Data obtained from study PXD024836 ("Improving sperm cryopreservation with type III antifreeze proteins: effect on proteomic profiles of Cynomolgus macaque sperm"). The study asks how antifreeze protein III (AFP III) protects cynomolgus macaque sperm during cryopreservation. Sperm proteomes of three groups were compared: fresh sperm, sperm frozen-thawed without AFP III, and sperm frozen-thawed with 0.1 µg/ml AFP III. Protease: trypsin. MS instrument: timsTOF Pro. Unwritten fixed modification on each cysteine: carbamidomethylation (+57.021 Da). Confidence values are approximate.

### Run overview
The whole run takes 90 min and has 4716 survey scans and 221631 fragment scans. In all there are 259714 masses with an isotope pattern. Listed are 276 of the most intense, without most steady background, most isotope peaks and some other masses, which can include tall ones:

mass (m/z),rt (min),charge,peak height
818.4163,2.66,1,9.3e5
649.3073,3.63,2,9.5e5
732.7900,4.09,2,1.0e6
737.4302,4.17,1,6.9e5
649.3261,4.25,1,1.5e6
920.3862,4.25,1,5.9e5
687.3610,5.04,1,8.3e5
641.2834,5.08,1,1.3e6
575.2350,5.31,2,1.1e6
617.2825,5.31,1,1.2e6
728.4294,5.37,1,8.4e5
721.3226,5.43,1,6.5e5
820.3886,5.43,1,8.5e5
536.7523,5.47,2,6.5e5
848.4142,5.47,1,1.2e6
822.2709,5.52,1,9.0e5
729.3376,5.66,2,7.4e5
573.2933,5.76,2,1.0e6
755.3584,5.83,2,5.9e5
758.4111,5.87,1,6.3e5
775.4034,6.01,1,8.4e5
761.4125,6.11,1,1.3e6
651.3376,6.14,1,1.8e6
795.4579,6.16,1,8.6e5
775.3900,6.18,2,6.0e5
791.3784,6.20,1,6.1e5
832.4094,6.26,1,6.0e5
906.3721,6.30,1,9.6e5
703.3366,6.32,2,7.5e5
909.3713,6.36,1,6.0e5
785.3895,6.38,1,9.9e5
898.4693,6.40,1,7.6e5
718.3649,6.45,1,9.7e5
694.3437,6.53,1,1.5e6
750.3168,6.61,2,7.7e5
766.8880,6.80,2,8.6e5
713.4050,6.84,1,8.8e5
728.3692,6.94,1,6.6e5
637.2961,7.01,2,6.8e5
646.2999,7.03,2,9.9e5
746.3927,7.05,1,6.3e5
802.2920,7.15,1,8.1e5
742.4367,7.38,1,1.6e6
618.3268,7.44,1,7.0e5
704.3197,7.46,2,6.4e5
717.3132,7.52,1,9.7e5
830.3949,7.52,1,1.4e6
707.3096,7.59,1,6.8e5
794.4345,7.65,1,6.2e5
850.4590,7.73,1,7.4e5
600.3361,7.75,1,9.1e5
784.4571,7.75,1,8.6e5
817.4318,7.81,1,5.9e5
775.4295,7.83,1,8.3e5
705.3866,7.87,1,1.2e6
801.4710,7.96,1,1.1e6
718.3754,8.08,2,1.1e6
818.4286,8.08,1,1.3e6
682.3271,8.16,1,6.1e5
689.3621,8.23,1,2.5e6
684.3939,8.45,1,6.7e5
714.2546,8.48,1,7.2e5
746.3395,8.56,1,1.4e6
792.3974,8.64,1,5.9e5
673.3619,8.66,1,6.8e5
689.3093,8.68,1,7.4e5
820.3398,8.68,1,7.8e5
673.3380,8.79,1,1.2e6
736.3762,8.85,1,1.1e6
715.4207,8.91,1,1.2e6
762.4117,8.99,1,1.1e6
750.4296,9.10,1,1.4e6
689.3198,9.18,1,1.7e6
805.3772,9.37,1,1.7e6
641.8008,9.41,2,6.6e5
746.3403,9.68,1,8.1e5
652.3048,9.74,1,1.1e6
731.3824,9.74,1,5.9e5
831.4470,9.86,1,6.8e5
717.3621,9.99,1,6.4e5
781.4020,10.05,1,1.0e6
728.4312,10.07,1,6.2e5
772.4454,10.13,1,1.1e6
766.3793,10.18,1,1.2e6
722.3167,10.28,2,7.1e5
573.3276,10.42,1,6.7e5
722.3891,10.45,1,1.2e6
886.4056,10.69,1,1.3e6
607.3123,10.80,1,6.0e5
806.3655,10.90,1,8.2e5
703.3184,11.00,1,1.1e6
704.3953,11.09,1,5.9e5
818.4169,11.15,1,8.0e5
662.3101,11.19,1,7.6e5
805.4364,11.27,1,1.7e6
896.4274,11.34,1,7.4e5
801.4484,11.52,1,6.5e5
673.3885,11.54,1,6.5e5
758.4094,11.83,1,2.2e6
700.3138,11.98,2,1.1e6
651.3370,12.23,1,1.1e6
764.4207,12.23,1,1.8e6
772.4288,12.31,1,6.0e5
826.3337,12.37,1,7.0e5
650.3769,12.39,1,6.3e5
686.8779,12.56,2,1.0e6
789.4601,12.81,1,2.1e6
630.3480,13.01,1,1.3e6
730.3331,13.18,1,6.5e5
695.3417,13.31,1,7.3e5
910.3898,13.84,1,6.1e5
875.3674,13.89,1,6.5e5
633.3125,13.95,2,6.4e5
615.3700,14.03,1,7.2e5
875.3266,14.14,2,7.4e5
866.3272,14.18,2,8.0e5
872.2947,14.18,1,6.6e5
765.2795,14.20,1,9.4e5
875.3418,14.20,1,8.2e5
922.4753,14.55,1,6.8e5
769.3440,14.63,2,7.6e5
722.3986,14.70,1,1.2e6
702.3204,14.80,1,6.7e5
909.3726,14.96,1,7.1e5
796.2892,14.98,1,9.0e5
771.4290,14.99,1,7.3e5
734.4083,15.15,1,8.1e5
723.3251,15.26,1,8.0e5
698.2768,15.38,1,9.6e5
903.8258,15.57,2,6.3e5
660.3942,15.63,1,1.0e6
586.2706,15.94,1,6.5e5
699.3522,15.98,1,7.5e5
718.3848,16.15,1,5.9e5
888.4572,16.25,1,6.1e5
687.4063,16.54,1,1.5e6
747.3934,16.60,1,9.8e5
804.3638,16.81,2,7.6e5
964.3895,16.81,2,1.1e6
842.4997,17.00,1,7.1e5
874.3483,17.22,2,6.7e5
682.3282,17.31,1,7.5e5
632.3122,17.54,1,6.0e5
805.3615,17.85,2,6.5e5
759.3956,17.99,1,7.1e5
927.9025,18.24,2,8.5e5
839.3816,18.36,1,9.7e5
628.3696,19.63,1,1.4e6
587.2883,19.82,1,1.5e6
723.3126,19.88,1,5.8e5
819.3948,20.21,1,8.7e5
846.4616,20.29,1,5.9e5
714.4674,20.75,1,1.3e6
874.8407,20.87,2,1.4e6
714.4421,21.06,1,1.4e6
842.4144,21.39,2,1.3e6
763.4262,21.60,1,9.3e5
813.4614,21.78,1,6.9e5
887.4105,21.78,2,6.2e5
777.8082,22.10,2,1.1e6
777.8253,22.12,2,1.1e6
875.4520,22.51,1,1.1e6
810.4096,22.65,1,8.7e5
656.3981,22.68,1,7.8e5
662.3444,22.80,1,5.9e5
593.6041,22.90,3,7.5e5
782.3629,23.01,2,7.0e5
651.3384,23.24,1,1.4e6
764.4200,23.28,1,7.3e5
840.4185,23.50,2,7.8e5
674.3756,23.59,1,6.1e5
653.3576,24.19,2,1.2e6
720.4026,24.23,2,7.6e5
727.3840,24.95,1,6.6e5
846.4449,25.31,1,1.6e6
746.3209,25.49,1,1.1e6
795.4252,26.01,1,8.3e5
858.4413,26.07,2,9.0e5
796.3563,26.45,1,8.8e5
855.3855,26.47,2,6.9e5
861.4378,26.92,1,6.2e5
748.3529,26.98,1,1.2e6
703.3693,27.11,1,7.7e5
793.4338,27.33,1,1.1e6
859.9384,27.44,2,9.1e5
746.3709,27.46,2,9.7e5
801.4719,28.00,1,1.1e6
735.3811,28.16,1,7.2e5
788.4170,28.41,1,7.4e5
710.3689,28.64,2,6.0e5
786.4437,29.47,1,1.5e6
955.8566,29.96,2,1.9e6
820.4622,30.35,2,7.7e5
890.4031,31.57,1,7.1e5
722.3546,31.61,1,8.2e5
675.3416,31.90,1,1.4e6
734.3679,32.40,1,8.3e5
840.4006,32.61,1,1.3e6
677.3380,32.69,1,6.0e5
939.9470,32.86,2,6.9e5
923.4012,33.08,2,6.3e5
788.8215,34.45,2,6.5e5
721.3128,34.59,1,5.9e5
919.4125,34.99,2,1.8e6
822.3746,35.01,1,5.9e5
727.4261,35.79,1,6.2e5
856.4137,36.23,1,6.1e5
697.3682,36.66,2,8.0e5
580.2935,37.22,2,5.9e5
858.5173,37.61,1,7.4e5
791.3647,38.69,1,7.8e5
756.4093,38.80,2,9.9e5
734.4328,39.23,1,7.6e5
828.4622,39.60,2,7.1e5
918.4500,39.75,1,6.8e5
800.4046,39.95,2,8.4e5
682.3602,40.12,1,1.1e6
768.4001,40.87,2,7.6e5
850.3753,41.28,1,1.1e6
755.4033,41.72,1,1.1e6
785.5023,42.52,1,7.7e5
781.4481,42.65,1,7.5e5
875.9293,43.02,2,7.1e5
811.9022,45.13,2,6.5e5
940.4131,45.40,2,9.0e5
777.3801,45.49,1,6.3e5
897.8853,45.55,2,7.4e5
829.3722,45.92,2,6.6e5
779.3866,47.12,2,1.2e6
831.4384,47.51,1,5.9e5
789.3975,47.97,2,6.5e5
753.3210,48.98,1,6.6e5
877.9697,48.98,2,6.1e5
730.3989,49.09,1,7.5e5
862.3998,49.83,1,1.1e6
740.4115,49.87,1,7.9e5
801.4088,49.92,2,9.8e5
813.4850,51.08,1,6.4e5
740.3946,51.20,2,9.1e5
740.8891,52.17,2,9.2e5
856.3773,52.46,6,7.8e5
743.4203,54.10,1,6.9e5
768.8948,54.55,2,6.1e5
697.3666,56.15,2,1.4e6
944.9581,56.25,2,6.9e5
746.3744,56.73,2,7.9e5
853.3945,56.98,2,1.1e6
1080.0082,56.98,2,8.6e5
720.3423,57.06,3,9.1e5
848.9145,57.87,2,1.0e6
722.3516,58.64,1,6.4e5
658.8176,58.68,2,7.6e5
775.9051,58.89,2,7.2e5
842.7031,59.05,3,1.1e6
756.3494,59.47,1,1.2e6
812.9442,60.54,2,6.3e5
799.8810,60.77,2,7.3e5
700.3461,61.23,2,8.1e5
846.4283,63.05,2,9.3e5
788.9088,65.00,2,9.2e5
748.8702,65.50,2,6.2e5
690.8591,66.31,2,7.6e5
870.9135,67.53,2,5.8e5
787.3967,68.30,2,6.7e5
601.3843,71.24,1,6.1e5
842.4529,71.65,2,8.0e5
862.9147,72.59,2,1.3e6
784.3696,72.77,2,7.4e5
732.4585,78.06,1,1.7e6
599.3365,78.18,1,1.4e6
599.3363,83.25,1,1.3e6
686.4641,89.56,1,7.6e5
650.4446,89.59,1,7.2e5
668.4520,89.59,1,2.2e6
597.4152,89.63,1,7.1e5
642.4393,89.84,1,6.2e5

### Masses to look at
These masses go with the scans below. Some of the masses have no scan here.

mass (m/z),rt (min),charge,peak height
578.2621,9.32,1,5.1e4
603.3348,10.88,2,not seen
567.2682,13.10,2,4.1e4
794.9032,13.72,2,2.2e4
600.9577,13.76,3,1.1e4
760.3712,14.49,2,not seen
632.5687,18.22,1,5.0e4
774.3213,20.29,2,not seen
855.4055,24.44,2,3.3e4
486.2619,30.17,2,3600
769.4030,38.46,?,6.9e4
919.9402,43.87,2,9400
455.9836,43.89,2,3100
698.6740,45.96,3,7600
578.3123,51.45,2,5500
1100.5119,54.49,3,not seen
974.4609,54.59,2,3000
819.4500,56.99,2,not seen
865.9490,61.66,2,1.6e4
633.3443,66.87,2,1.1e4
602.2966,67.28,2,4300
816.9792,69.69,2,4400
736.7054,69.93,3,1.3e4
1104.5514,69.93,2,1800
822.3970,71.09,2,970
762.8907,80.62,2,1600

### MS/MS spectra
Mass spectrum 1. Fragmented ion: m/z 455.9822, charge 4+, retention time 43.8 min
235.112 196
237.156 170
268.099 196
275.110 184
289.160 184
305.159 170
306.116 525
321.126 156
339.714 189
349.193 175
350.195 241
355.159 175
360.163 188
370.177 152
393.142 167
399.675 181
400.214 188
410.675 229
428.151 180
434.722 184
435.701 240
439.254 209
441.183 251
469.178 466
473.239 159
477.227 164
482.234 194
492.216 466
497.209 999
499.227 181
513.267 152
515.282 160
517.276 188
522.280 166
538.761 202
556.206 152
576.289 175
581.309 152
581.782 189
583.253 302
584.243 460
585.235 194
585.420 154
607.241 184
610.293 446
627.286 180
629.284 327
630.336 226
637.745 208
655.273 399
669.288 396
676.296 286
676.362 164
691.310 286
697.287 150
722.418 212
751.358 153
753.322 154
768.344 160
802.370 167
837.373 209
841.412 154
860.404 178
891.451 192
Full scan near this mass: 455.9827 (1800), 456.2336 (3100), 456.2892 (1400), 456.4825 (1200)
Peak labels: no ion series assigned
Ranking: none found

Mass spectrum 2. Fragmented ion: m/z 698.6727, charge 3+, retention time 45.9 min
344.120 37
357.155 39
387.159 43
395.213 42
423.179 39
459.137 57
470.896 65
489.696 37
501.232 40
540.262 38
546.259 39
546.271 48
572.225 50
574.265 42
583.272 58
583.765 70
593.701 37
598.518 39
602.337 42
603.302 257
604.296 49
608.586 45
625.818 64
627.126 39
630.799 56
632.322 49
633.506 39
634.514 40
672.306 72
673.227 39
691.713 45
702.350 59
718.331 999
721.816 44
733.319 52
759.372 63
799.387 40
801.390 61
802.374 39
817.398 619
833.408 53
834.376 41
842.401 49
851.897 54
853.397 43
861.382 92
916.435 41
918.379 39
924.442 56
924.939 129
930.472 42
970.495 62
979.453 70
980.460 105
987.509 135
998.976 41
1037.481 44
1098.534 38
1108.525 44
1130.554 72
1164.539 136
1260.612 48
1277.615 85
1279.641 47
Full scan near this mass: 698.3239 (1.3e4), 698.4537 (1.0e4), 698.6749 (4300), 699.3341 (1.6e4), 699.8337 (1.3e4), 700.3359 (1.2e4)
Peak labels: 603.302: y6 | 718.331: y7 +D | 817.398: y8 +V | 930.472: y9 +L | 987.509: y10 +G | 801.390: y15 2+ | 924.442: y17 2+ +FV | 759.372: b6 | 979.453: b8 +GY | 1164.539: b10 +QG | 1277.615: b11 +L | 799.387: y8-H2O | 970.495: y10-NH3 | 1098.534: y11-NH3 | 842.401: y16-NH3 2+ | 574.265: b10-NH3 2+ | 1260.612: b11-NH3 | 630.799: b11-NH3 2+ | 851.897: b16-H2O 2+
Ranking:
1. VFFVHEGYQGLVDGGDNIK | very strong

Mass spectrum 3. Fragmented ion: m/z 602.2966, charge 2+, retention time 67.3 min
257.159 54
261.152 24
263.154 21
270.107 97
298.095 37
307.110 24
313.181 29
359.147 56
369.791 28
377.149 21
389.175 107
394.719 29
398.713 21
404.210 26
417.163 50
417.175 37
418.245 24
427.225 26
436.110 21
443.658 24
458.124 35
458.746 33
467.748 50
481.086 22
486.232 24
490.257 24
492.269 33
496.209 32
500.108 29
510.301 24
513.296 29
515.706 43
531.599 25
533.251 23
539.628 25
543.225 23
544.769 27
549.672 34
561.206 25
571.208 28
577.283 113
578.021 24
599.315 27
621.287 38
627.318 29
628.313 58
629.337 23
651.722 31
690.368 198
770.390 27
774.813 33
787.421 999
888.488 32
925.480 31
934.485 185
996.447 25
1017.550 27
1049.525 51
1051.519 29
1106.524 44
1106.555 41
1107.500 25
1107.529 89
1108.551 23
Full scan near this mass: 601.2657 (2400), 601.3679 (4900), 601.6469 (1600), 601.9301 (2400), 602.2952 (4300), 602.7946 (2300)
Peak labels: 490.257: y4 | 577.283: y5 +S | 690.368: y6 +L | 787.421: y7 +P | 934.485: y8 +F | 467.748: y8 2+ | 1049.525: y9 +D | 1106.555: y10 +G | 270.107: b3 +PGD | 417.175: b4 +F | 627.318: b6 +PL | 257.159: y2-NH3 | 770.390: y7-NH3 | 458.746: y8-H2O 2+ | 544.769: y10-H2O 2+ | 496.209: b5-H2O | 389.175: a4 | 599.315: a6
Ranking:
1. PGDFPLSSEVR | very strong

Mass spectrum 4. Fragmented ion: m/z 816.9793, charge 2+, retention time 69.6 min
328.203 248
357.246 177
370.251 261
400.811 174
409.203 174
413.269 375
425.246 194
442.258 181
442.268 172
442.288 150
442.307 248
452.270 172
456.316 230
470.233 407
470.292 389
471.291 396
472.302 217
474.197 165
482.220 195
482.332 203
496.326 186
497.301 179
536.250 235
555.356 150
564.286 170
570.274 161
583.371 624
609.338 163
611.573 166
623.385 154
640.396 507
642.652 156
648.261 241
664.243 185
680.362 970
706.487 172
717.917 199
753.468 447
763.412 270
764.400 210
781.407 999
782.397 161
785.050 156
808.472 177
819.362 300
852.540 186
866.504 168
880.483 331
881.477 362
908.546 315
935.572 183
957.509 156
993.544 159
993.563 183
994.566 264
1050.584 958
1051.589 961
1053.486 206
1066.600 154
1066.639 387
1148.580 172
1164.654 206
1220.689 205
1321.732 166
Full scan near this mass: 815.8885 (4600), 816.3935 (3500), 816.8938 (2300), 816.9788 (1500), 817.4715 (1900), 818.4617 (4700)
Peak labels: 470.233: y5 | 680.362: y7 +PL | 781.407: y8 +T | 880.483: y9 +V | 993.563: y10 +L | 1050.584: y11 +G | 1220.689: y13 +GI | 1321.732: y14 +T | 717.917: y15 2+ +I | 413.269: b4 | 470.292: b5 +G | 583.371: b6 +I | 640.396: b7 +G | 753.468: b8 +L | 852.540: b9 +V | 763.412: y8-H2O | 935.572: b10-H2O | 808.472: precursor-NH3 2+ | 1051.589: y11 isotope
Ranking:
1. VVITGIGLVTPLGVGTH | very strong

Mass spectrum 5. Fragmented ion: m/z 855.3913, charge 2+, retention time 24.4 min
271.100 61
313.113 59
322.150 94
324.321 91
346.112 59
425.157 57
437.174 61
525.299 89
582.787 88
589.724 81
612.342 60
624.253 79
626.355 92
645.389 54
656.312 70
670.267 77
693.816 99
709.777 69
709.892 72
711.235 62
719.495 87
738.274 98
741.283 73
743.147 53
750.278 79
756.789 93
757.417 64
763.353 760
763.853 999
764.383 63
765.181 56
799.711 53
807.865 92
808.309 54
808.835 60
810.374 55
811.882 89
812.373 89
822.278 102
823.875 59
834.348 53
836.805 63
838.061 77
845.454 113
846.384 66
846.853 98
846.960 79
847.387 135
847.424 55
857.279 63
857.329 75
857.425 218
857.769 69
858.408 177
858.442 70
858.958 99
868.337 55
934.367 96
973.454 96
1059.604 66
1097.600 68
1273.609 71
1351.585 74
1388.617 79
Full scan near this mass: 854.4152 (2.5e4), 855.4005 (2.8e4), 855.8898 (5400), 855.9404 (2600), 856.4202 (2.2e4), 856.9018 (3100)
Peak labels: 757.417: y6 | 1273.609: y10 | 1388.617: y11 +D | 763.353: y12 2+ +H | 811.882: y13 2+ +P | 322.150: b3 +SPH | 437.174: b4 +D | 738.274: b6 +WD | 626.355: y5-NH3 | 425.157: b7-NH3 2+ | 589.724: b10-NH3 2+ | 846.384: precursor-H2O 2+ | 763.853: y12 2+ isotope
Ranking:
1. SPHDWDQSNQLQVR | moderate

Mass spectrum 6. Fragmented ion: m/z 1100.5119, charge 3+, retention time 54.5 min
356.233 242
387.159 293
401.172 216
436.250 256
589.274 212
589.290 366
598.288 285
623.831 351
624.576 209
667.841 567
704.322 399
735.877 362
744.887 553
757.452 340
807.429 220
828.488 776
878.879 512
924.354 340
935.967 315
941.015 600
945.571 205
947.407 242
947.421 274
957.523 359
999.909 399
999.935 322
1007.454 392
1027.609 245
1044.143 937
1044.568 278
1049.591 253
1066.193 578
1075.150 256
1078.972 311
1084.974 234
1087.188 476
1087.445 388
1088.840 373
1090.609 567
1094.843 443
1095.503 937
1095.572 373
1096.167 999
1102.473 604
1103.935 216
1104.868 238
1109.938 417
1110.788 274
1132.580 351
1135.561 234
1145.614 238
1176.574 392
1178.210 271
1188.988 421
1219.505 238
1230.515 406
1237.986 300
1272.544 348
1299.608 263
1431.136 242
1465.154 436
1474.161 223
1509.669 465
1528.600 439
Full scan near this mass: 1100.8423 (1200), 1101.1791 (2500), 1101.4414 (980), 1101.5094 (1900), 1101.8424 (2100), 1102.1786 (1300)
Peak labels: 757.452: y6 | 828.488: y7 +A | 704.322: b7 | 947.407: b9 +NE | 735.877: y14-NH3 2+ | 1094.843: precursor-NH3 3+
Ranking:
1. AVLASM[Oxidation]DNENMHTPDIGGQGTTSQAIQDIIR | weak

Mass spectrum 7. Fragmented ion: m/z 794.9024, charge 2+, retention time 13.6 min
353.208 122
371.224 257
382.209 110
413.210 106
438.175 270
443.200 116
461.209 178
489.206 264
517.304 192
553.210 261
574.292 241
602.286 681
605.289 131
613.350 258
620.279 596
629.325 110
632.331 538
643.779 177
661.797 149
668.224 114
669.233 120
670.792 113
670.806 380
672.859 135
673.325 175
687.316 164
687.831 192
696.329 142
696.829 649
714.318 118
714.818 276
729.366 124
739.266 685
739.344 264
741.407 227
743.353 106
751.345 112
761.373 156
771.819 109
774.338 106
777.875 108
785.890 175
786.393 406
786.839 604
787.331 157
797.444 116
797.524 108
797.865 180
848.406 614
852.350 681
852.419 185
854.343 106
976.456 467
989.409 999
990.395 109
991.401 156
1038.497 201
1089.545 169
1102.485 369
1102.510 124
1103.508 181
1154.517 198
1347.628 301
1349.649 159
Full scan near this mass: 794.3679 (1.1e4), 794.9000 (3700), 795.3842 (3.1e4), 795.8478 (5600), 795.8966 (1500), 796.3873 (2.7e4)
Peak labels: 517.304: y4 | 632.331: y5 +D | 761.373: y6 +E | 848.406: y7 +S | 976.456: y8 +Q | 1089.545: y9 +L | 1347.628: y11 +EE | 371.224: b3 +LKE | 613.350: b5 +EL | 741.407: b6 +Q | 729.366: y12-H2O 2+ | 786.393: precursor-NH3 2+
Ranking:
1. LKEELQSEDLQTR | very strong
Looks chimeric with: YSTHLHLADDCMK, 2+, precursor 795.85. Ions: 489.206: b4 | 553.210: y4 | 602.286: b5 | 739.266: y6 | 739.344: b6 | 852.350: y7 | 989.409: y8 | 1038.497: b9 | 1102.485: y9

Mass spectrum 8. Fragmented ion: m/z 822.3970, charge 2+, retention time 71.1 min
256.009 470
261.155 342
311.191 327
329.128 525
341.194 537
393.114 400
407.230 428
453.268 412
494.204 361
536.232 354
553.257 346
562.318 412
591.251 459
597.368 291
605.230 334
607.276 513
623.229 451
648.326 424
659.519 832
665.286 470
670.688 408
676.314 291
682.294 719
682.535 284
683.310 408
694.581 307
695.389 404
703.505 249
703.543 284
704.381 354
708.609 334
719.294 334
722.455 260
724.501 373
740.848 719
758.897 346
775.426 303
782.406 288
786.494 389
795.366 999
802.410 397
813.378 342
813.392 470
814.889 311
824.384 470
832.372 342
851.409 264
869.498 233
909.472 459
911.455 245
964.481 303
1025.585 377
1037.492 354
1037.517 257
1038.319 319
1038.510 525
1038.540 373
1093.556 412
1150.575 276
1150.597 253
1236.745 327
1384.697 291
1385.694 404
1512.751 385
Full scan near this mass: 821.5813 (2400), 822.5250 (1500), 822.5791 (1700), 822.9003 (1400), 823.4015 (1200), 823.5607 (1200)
Peak labels: 261.155: y2 +NK | 553.257: y4 +YE | 682.294: y5 +E | 1037.517: y8 +ELL | 1150.597: y9 +L | 1384.697: y11 +SF | 1512.751: y12 +Q | 494.204: b4 | 536.232: y4-NH3 | 665.286: y5-NH3 | 329.128: b3-H2O | 719.294: b6-NH3 | 813.392: precursor-H2O 2+ | 1385.694: y11 isotope
Ranking:
1. MQSFLELLEYENK | very strong

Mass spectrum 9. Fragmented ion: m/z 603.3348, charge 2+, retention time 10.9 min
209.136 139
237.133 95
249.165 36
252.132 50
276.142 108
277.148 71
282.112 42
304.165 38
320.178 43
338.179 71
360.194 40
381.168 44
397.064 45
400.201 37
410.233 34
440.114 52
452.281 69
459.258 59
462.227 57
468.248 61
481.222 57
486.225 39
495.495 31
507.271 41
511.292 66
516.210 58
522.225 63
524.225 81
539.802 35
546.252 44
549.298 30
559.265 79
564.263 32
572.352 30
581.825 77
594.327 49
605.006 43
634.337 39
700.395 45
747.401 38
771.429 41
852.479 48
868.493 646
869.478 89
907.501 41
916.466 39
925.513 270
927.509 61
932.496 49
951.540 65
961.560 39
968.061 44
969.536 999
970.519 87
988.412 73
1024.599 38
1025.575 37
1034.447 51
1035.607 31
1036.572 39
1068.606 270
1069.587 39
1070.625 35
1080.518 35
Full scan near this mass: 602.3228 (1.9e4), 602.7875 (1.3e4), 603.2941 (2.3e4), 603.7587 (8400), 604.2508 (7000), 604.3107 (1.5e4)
Peak labels: 360.194: y3 +NAR | 459.258: y4 +V | 572.352: y5 +I | 700.395: y6 +Q | 771.429: y7 +A | 868.493: y8 +P | 969.536: y9 +T | 1068.606: y10 +V | 237.133: b2 +HV | 338.179: b3 +T | 634.337: b6 +PAQ | 747.401: b7 +I | 951.540: y9-H2O | 507.271: b10-H2O 2+ | 209.136: a2 | 594.327: precursor-H2O 2+ | 410.233: int(PAQI)
Ranking:
1. HVTPAQIVNAR | very strong

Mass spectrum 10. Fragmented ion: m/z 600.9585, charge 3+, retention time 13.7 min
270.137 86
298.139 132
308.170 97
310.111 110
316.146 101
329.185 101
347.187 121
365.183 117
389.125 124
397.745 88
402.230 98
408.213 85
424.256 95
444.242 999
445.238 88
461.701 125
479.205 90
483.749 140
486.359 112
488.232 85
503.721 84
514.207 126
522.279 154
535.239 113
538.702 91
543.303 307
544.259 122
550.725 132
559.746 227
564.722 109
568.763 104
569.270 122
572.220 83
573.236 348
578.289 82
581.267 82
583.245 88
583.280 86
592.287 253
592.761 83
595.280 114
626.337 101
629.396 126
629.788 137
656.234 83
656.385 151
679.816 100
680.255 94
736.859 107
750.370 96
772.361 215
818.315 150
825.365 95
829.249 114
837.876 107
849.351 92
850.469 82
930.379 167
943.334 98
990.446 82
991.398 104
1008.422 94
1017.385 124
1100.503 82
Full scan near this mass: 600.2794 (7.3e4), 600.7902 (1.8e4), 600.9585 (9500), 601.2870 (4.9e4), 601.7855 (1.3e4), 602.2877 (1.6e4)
Peak labels: 347.187: y3 +AEK | 444.242: y4 +P | 543.303: y5 +V | 656.385: y6 +L | 850.469: y8 +GH | 736.859: y14 2+ | 772.361: y15 2+ +A | 329.185: b3 +KEA | 1008.422: b10 | 573.236: b11 2+ +H | 629.788: b12 2+ +L | 991.398: b10-NH3 | 564.722: b11-NH3 2+ | 595.280: precursor-NH3 3+ | 298.139: int(PAE) | 308.170: int(GHL) | 310.111: int(DGH) | 389.125: int(TDDG)
Ranking:
1. KEAFGSTDDGHLVPAEK | very strong

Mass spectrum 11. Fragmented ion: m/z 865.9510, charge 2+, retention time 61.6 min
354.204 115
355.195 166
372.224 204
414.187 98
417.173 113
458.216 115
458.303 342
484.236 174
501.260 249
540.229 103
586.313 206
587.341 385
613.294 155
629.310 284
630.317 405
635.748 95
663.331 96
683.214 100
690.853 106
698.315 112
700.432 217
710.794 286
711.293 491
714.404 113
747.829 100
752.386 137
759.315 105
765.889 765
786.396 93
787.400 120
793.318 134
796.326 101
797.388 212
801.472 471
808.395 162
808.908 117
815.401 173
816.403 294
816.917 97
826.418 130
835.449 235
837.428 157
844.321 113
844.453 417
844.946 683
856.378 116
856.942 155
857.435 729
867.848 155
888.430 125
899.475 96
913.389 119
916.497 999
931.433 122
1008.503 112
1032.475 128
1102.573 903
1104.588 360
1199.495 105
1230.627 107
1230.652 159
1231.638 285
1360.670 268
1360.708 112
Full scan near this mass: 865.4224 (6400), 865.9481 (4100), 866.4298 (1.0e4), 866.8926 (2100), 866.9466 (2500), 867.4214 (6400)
Peak labels: 458.303: y4 | 587.341: y5 +E | 700.432: y6 +I | 801.472: y7 +T | 916.497: y8 +D | 1102.573: y9 +W | 1230.627: y10 +Q | 765.889: y12 2+ +K[Carbamyl]E | 501.260: b4 | 815.401: b6 +QW | 899.475: y8-NH3 | 355.195: b3-NH3 | 484.236: b4-NH3 | 797.388: b6-H2O | 913.389: b7-NH3 | 787.400: a6 | 856.942: precursor-H2O 2+ | 857.435: precursor-NH3 2+
Ranking:
1. VTK[Carbamyl]EQWDTIEGLIR | strong

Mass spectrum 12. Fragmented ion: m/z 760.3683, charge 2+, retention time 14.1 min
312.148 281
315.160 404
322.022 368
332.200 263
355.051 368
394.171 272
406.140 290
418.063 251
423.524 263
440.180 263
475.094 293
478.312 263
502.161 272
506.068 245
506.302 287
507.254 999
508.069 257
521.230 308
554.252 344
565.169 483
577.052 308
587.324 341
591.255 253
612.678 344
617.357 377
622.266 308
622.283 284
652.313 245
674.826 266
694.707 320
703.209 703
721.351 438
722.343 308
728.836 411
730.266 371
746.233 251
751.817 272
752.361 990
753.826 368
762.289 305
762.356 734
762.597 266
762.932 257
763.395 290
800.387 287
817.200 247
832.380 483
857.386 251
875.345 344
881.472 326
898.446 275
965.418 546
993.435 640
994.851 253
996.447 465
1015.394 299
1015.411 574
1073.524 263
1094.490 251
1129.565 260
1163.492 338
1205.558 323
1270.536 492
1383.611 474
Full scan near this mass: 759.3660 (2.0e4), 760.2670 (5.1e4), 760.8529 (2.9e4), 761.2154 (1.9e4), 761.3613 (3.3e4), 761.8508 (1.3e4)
Peak labels: 394.171: y3 +CSK | 507.254: y4 +L | 622.283: y5 +D | 721.351: y6 +V | 1205.558: y10 | 315.160: b3 +KAD | 898.446: b8 | 832.380: y7-NH3 | 996.447: b9-NH3
Ranking:
1. KADLENQVDLCSK | strong

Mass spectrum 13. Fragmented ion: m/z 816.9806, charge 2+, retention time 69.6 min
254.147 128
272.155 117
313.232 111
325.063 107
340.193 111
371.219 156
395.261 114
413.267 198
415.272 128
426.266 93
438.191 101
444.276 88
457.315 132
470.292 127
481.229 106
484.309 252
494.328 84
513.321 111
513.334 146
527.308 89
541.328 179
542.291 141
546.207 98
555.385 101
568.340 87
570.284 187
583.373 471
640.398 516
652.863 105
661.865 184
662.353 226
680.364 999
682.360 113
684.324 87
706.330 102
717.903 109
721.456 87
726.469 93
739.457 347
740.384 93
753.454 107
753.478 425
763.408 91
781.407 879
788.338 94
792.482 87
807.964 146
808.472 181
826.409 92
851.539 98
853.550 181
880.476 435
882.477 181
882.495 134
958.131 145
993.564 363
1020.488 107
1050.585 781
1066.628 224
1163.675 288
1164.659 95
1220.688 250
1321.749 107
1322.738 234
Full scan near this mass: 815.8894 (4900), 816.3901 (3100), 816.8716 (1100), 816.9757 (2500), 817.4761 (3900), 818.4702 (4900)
Same precursor as scan 4 and at about the same time. Shared peaks include scan 4's y7, y8, y9, y10, y11, y13, y14 and y15 2+.
Peak labels: 680.364: y7 | 781.407: y8 +T | 880.476: y9 +V | 993.564: y10 +L | 1050.585: y11 +G | 1163.675: y12 +I | 1220.688: y13 +G | 1321.749: y14 +T | 717.903: y15 2+ +I | 413.267: b4 | 470.292: b5 +G | 583.373: b6 +I | 640.398: b7 +G | 753.478: b8 +L | 662.353: y7-H2O | 763.408: y8-H2O | 395.261: b4-H2O | 555.385: a6 | 807.964: precursor-H2O 2+ | 808.472: precursor-NH3 2+
Ranking:
1. VVITGIGLVTPLGVGTH | very strong

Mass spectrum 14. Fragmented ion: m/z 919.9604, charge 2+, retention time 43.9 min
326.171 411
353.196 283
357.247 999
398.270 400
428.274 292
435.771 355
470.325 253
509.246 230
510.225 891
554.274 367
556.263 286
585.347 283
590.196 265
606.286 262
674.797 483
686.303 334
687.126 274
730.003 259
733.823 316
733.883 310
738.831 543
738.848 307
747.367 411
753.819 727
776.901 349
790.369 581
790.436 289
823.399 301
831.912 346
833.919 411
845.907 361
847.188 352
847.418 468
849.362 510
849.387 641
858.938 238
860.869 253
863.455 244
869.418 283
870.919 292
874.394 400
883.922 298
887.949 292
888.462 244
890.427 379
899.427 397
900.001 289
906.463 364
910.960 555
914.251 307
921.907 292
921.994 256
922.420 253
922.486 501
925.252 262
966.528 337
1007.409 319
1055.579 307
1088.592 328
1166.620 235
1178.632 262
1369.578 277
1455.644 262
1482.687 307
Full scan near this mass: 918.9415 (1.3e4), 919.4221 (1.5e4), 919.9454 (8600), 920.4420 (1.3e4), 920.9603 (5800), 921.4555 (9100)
Peak labels: 357.247: y3 +PLK | 470.325: y4 +I | 585.347: y5 +D | 966.528: y8 +PFH | 733.883: y12 2+ | 510.225: b5 | 1482.687: b13 | 790.369: b14 2+ +P | 910.960: precursor-H2O 2+
Ranking:
1. DVTGHYISPFHDIPLK | strong

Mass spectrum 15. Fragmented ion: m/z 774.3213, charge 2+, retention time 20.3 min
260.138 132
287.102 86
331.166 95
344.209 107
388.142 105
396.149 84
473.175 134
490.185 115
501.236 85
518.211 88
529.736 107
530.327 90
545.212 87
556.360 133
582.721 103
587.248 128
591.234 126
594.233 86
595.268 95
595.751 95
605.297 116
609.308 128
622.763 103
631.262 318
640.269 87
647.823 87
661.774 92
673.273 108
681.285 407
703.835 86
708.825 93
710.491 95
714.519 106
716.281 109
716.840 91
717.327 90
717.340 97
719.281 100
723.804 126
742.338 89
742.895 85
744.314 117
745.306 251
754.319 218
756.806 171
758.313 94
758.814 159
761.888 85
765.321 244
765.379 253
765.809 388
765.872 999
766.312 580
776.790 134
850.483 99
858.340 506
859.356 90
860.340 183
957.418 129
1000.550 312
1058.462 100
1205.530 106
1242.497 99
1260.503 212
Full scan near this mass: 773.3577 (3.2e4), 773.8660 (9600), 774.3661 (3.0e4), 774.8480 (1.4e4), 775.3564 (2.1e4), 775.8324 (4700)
Peak labels: 858.340: y7 | 957.418: y8 +V | 1058.462: y9 +T | 529.736: y9 2+ | 587.248: y10 2+ +D | 1260.503: y11 +S | 681.285: y12 2+ +T | 490.185: b4 | 591.234: b5 +T | 1242.497: y11-H2O | 260.138: a2 | 765.321: precursor-H2O 2+ | 765.809: precursor-NH3 2+ | 766.312: precursor-NH3 2+ isotope
Ranking:
1. WTSDTVDNEHMGR | very strong

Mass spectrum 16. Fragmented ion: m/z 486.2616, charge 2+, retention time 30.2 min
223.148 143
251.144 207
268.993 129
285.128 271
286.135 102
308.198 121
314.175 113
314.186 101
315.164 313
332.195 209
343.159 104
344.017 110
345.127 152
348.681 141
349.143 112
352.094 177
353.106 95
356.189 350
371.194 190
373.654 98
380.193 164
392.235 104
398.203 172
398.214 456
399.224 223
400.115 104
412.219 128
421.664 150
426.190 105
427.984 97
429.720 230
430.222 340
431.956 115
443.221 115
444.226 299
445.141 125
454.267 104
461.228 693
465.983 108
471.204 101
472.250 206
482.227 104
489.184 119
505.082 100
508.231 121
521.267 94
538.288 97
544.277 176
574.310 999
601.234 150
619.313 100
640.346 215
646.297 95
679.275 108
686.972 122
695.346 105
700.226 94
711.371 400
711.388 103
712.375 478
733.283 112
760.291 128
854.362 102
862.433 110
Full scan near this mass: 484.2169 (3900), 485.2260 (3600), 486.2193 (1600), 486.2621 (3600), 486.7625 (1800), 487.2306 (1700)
Peak labels: 332.195: y3 +QGK | 461.228: y4 +E | 574.310: y5 +I | 711.371: y6 +H | 356.189: y6 2+ | 429.720: y7 2+ +F | 398.214: b3 +LFH | 640.346: b5 +IE | 315.164: y3-NH3 | 443.221: y4-H2O
Ranking:
1. LFHIEQGK | very strong

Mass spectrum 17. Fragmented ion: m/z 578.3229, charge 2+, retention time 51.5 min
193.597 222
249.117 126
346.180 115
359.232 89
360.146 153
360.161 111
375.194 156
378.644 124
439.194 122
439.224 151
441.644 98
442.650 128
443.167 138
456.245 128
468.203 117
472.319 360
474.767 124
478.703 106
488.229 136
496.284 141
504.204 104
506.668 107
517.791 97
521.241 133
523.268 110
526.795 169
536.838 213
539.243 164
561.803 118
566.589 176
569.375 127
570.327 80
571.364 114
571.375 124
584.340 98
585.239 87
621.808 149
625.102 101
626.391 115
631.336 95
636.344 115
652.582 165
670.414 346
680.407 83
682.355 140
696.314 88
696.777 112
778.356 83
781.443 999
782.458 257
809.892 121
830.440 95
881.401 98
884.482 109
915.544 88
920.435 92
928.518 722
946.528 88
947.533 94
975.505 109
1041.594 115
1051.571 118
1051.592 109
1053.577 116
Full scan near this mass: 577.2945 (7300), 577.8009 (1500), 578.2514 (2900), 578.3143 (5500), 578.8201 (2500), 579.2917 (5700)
Peak labels: 359.232: y3 +LAR | 472.319: y4 +I | 569.375: y5 +P | 670.414: y6 +T | 781.443: y7 +E[Dehydrated] | 928.518: y8 +F | 1041.594: y9 +L | 375.194: b3 +NLF | 456.245: y8-NH3 2+
Ranking:
1. NLFE[Dehydrated]TPILAR | strong

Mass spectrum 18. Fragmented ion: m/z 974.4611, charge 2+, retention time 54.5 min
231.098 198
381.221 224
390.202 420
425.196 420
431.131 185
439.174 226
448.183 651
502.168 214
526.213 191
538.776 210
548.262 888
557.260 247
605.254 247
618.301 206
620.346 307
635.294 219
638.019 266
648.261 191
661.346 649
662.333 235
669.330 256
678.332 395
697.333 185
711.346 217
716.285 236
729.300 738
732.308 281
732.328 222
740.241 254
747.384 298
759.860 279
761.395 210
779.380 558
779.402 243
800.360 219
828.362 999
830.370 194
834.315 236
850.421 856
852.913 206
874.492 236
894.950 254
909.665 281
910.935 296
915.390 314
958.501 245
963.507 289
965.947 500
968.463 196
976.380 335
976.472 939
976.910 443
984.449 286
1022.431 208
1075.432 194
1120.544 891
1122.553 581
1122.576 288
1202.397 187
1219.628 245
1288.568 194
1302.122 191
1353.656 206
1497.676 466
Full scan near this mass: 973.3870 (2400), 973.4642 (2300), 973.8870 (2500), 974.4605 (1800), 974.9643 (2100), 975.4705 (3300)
Peak labels: 390.202: y3 +ENK | 548.262: y5 +GT | 661.346: y6 +L | 1120.544: y10 | 1219.628: y11 +V | 729.300: b7 | 828.362: b8 +V | 915.390: b9 +S | 1075.432: b10 +C | 526.213: b5-NH3 | 965.947: precursor-NH3 2+
Ranking:
1. NLADEDAVSCLVLGTENK | strong

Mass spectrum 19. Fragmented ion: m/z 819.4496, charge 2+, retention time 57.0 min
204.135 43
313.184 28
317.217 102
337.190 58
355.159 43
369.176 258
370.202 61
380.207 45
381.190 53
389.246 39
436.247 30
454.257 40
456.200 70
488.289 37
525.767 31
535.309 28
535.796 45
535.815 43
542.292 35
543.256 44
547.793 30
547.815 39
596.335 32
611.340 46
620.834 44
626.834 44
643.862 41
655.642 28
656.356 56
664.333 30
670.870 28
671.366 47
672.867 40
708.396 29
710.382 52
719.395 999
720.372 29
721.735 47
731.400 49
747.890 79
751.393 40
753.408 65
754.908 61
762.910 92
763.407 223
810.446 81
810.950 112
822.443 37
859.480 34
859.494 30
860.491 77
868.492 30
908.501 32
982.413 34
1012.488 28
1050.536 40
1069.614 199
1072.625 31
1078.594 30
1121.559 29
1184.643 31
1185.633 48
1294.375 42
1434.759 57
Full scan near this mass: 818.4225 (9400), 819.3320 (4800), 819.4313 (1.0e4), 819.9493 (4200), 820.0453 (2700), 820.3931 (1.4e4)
Peak labels: 204.135: y2 +GK | 317.217: y3 +L | 731.400: y7 | 859.494: y8 +K | 1069.614: y10 +PL | 535.309: y10 2+ | 1184.643: y11 +D | 670.870: y13 2+ +GV | 719.395: y14 2+ +P | 762.910: y15 2+ +S | 454.257: b5 | 1434.759: b14 | 710.382: y14-H2O 2+ | 337.190: b4-H2O | 436.247: b5-H2O | 810.446: precursor-H2O 2+ | 810.950: precursor-NH3 2+ | 369.176: int(PGVD)
Ranking:
1. LSPGVDPLKDVEALGK | very strong

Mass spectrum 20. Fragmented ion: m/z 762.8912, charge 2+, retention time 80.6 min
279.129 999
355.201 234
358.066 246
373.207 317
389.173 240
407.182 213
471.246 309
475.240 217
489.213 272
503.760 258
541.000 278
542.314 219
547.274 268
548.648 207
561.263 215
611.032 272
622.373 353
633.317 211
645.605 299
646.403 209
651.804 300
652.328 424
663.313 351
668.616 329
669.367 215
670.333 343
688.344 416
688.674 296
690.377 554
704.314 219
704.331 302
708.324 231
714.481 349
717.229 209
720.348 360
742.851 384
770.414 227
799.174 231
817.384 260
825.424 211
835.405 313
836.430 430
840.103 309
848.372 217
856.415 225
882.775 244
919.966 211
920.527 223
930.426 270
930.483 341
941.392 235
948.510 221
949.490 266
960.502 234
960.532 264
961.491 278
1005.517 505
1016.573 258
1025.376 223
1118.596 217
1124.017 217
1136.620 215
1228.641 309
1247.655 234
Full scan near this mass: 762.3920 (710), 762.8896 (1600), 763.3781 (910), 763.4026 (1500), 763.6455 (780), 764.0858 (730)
Peak labels: 279.129: y2 +PY | 407.182: y3 +Q | 690.377: y6 +LGL | 688.344: b7 | 835.405: b8 +F | 948.510: b9 +L | 1005.517: b10 +G | 1118.596: b11 +L | 670.333: b7-H2O | 930.483: b9-H2O | 1228.641: b12-H2O
Ranking:
1. TALLSDSFLGLQPY | strong

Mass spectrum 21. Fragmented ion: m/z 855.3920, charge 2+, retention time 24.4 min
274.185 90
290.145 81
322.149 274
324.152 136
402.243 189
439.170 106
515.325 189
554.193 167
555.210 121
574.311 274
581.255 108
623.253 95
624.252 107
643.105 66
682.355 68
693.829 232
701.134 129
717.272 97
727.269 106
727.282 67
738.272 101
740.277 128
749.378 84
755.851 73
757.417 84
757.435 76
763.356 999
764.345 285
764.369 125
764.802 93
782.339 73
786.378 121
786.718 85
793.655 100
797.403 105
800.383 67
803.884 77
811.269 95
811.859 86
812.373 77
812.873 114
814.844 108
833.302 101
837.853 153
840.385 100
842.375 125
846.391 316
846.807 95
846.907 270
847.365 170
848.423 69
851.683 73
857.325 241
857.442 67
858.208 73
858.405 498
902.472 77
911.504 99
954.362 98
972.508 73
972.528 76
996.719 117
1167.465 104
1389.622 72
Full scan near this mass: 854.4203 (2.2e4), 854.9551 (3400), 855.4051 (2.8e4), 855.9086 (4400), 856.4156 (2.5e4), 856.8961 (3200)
Peak labels: 274.185: y2 +VR | 402.243: y3 +Q | 515.325: y4 +L | 757.435: y6 +NQ | 972.528: y8 +QS | 763.356: y12 2+ | 322.149: b3 +SPH | 623.253: b5 +DW | 738.272: b6 +D | 846.391: precursor-H2O 2+ | 439.170: int(HDW) | 554.193: int(HDWD)
Ranking:
1. SPHDWDQSNQLQVR | very strong

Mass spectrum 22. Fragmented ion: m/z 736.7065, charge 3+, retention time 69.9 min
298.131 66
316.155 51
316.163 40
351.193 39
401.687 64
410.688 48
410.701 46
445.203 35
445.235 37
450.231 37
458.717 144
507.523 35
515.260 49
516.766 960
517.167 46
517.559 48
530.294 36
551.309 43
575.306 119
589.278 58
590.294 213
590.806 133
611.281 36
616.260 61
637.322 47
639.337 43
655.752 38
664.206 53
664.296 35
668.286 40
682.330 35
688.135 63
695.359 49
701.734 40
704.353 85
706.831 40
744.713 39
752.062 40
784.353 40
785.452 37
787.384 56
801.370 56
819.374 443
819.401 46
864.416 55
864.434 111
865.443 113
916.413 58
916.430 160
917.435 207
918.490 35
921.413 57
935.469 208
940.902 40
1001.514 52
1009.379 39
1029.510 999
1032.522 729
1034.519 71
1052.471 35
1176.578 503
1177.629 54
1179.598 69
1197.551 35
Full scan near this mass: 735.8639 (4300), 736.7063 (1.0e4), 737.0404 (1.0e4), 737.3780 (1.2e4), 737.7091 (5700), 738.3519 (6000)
Peak labels: 351.193: y3 +GFK | 551.309: y5 +SL | 864.434: y8 +EPS | 935.469: y9 +A | 1032.522: y10 +P | 516.766: y10 2+ | 1179.598: y11 +F | 590.294: y11 2+ | 695.359: y13 2+ +PL | 575.306: b5 | 704.353: b6 +E | 819.374: b7 +D | 916.430: b8 +P | 458.717: b8 2+ | 1029.510: b9 +L | 515.260: b9 2+ | 1176.578: b10 +F | 637.322: b11 2+ +P | 801.370: b7-H2O | 1001.514: a9 | 316.163: int(FPA) | 445.203: int(FPAE) | 865.443: y8 isotope
Ranking:
1. KGELFEDPLFPAEPSSLGFK | strong

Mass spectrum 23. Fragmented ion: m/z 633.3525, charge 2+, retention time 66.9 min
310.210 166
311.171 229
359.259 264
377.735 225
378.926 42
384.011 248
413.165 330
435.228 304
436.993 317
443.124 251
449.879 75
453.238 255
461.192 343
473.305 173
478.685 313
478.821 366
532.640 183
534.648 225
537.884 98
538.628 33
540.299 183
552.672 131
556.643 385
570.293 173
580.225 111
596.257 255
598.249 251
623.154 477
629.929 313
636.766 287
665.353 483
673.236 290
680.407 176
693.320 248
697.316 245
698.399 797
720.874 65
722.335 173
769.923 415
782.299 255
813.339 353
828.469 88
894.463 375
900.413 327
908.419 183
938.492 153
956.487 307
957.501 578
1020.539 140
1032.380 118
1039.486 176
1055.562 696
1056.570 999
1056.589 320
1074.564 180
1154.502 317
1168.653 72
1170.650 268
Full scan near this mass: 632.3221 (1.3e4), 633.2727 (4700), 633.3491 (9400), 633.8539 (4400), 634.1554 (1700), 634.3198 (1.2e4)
Peak labels: 359.259: y3 +LVK | 473.305: y4 +N | 956.487: y8 | 1055.562: y9 +V | 1168.653: y10 +L | 310.210: b3 +PLV | 665.353: b6 +EEP | 1020.539: b9 +QNL | 938.492: y8-H2O
Ranking:
1. PLVEEPQNLVK | very strong

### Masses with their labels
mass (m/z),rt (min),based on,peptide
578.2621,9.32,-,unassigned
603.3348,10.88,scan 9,HVTPAQIVNAR
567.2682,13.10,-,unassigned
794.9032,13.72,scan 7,LKEELQSEDLQTR
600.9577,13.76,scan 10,KEAFGSTDDGHLVPAEK
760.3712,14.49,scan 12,KADLENQVDLCSK
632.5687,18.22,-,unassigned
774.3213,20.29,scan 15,WTSDTVDNEHMGR
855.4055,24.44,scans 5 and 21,SPHDWDQSNQLQVR
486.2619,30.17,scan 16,LFHIEQGK
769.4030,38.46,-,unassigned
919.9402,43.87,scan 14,DVTGHYISPFHDIPLK
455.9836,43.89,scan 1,unassigned
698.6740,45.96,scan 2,VFFVHEGYQGLVDGGDNIK
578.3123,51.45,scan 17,NLFE[Dehydrated]TPILAR
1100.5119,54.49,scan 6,AVLASM[Oxidation]DNENMHTPDIGGQGTTSQAIQDIIR (uncertain)
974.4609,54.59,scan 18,NLADEDAVSCLVLGTENK
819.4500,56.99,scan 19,LSPGVDPLKDVEALGK
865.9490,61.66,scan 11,VTK[Carbamyl]EQWDTIEGLIR
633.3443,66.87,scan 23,PLVEEPQNLVK
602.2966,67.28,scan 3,PGDFPLSSEVR
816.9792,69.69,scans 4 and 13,VVITGIGLVTPLGVGTH
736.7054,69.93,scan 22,KGELFEDPLFPAEPSSLGFK
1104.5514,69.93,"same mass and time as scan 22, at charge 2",KGELFEDPLFPAEPSSLGFK
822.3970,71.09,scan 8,MQSFLELLEYENK
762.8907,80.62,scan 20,TALLSDSFLGLQPY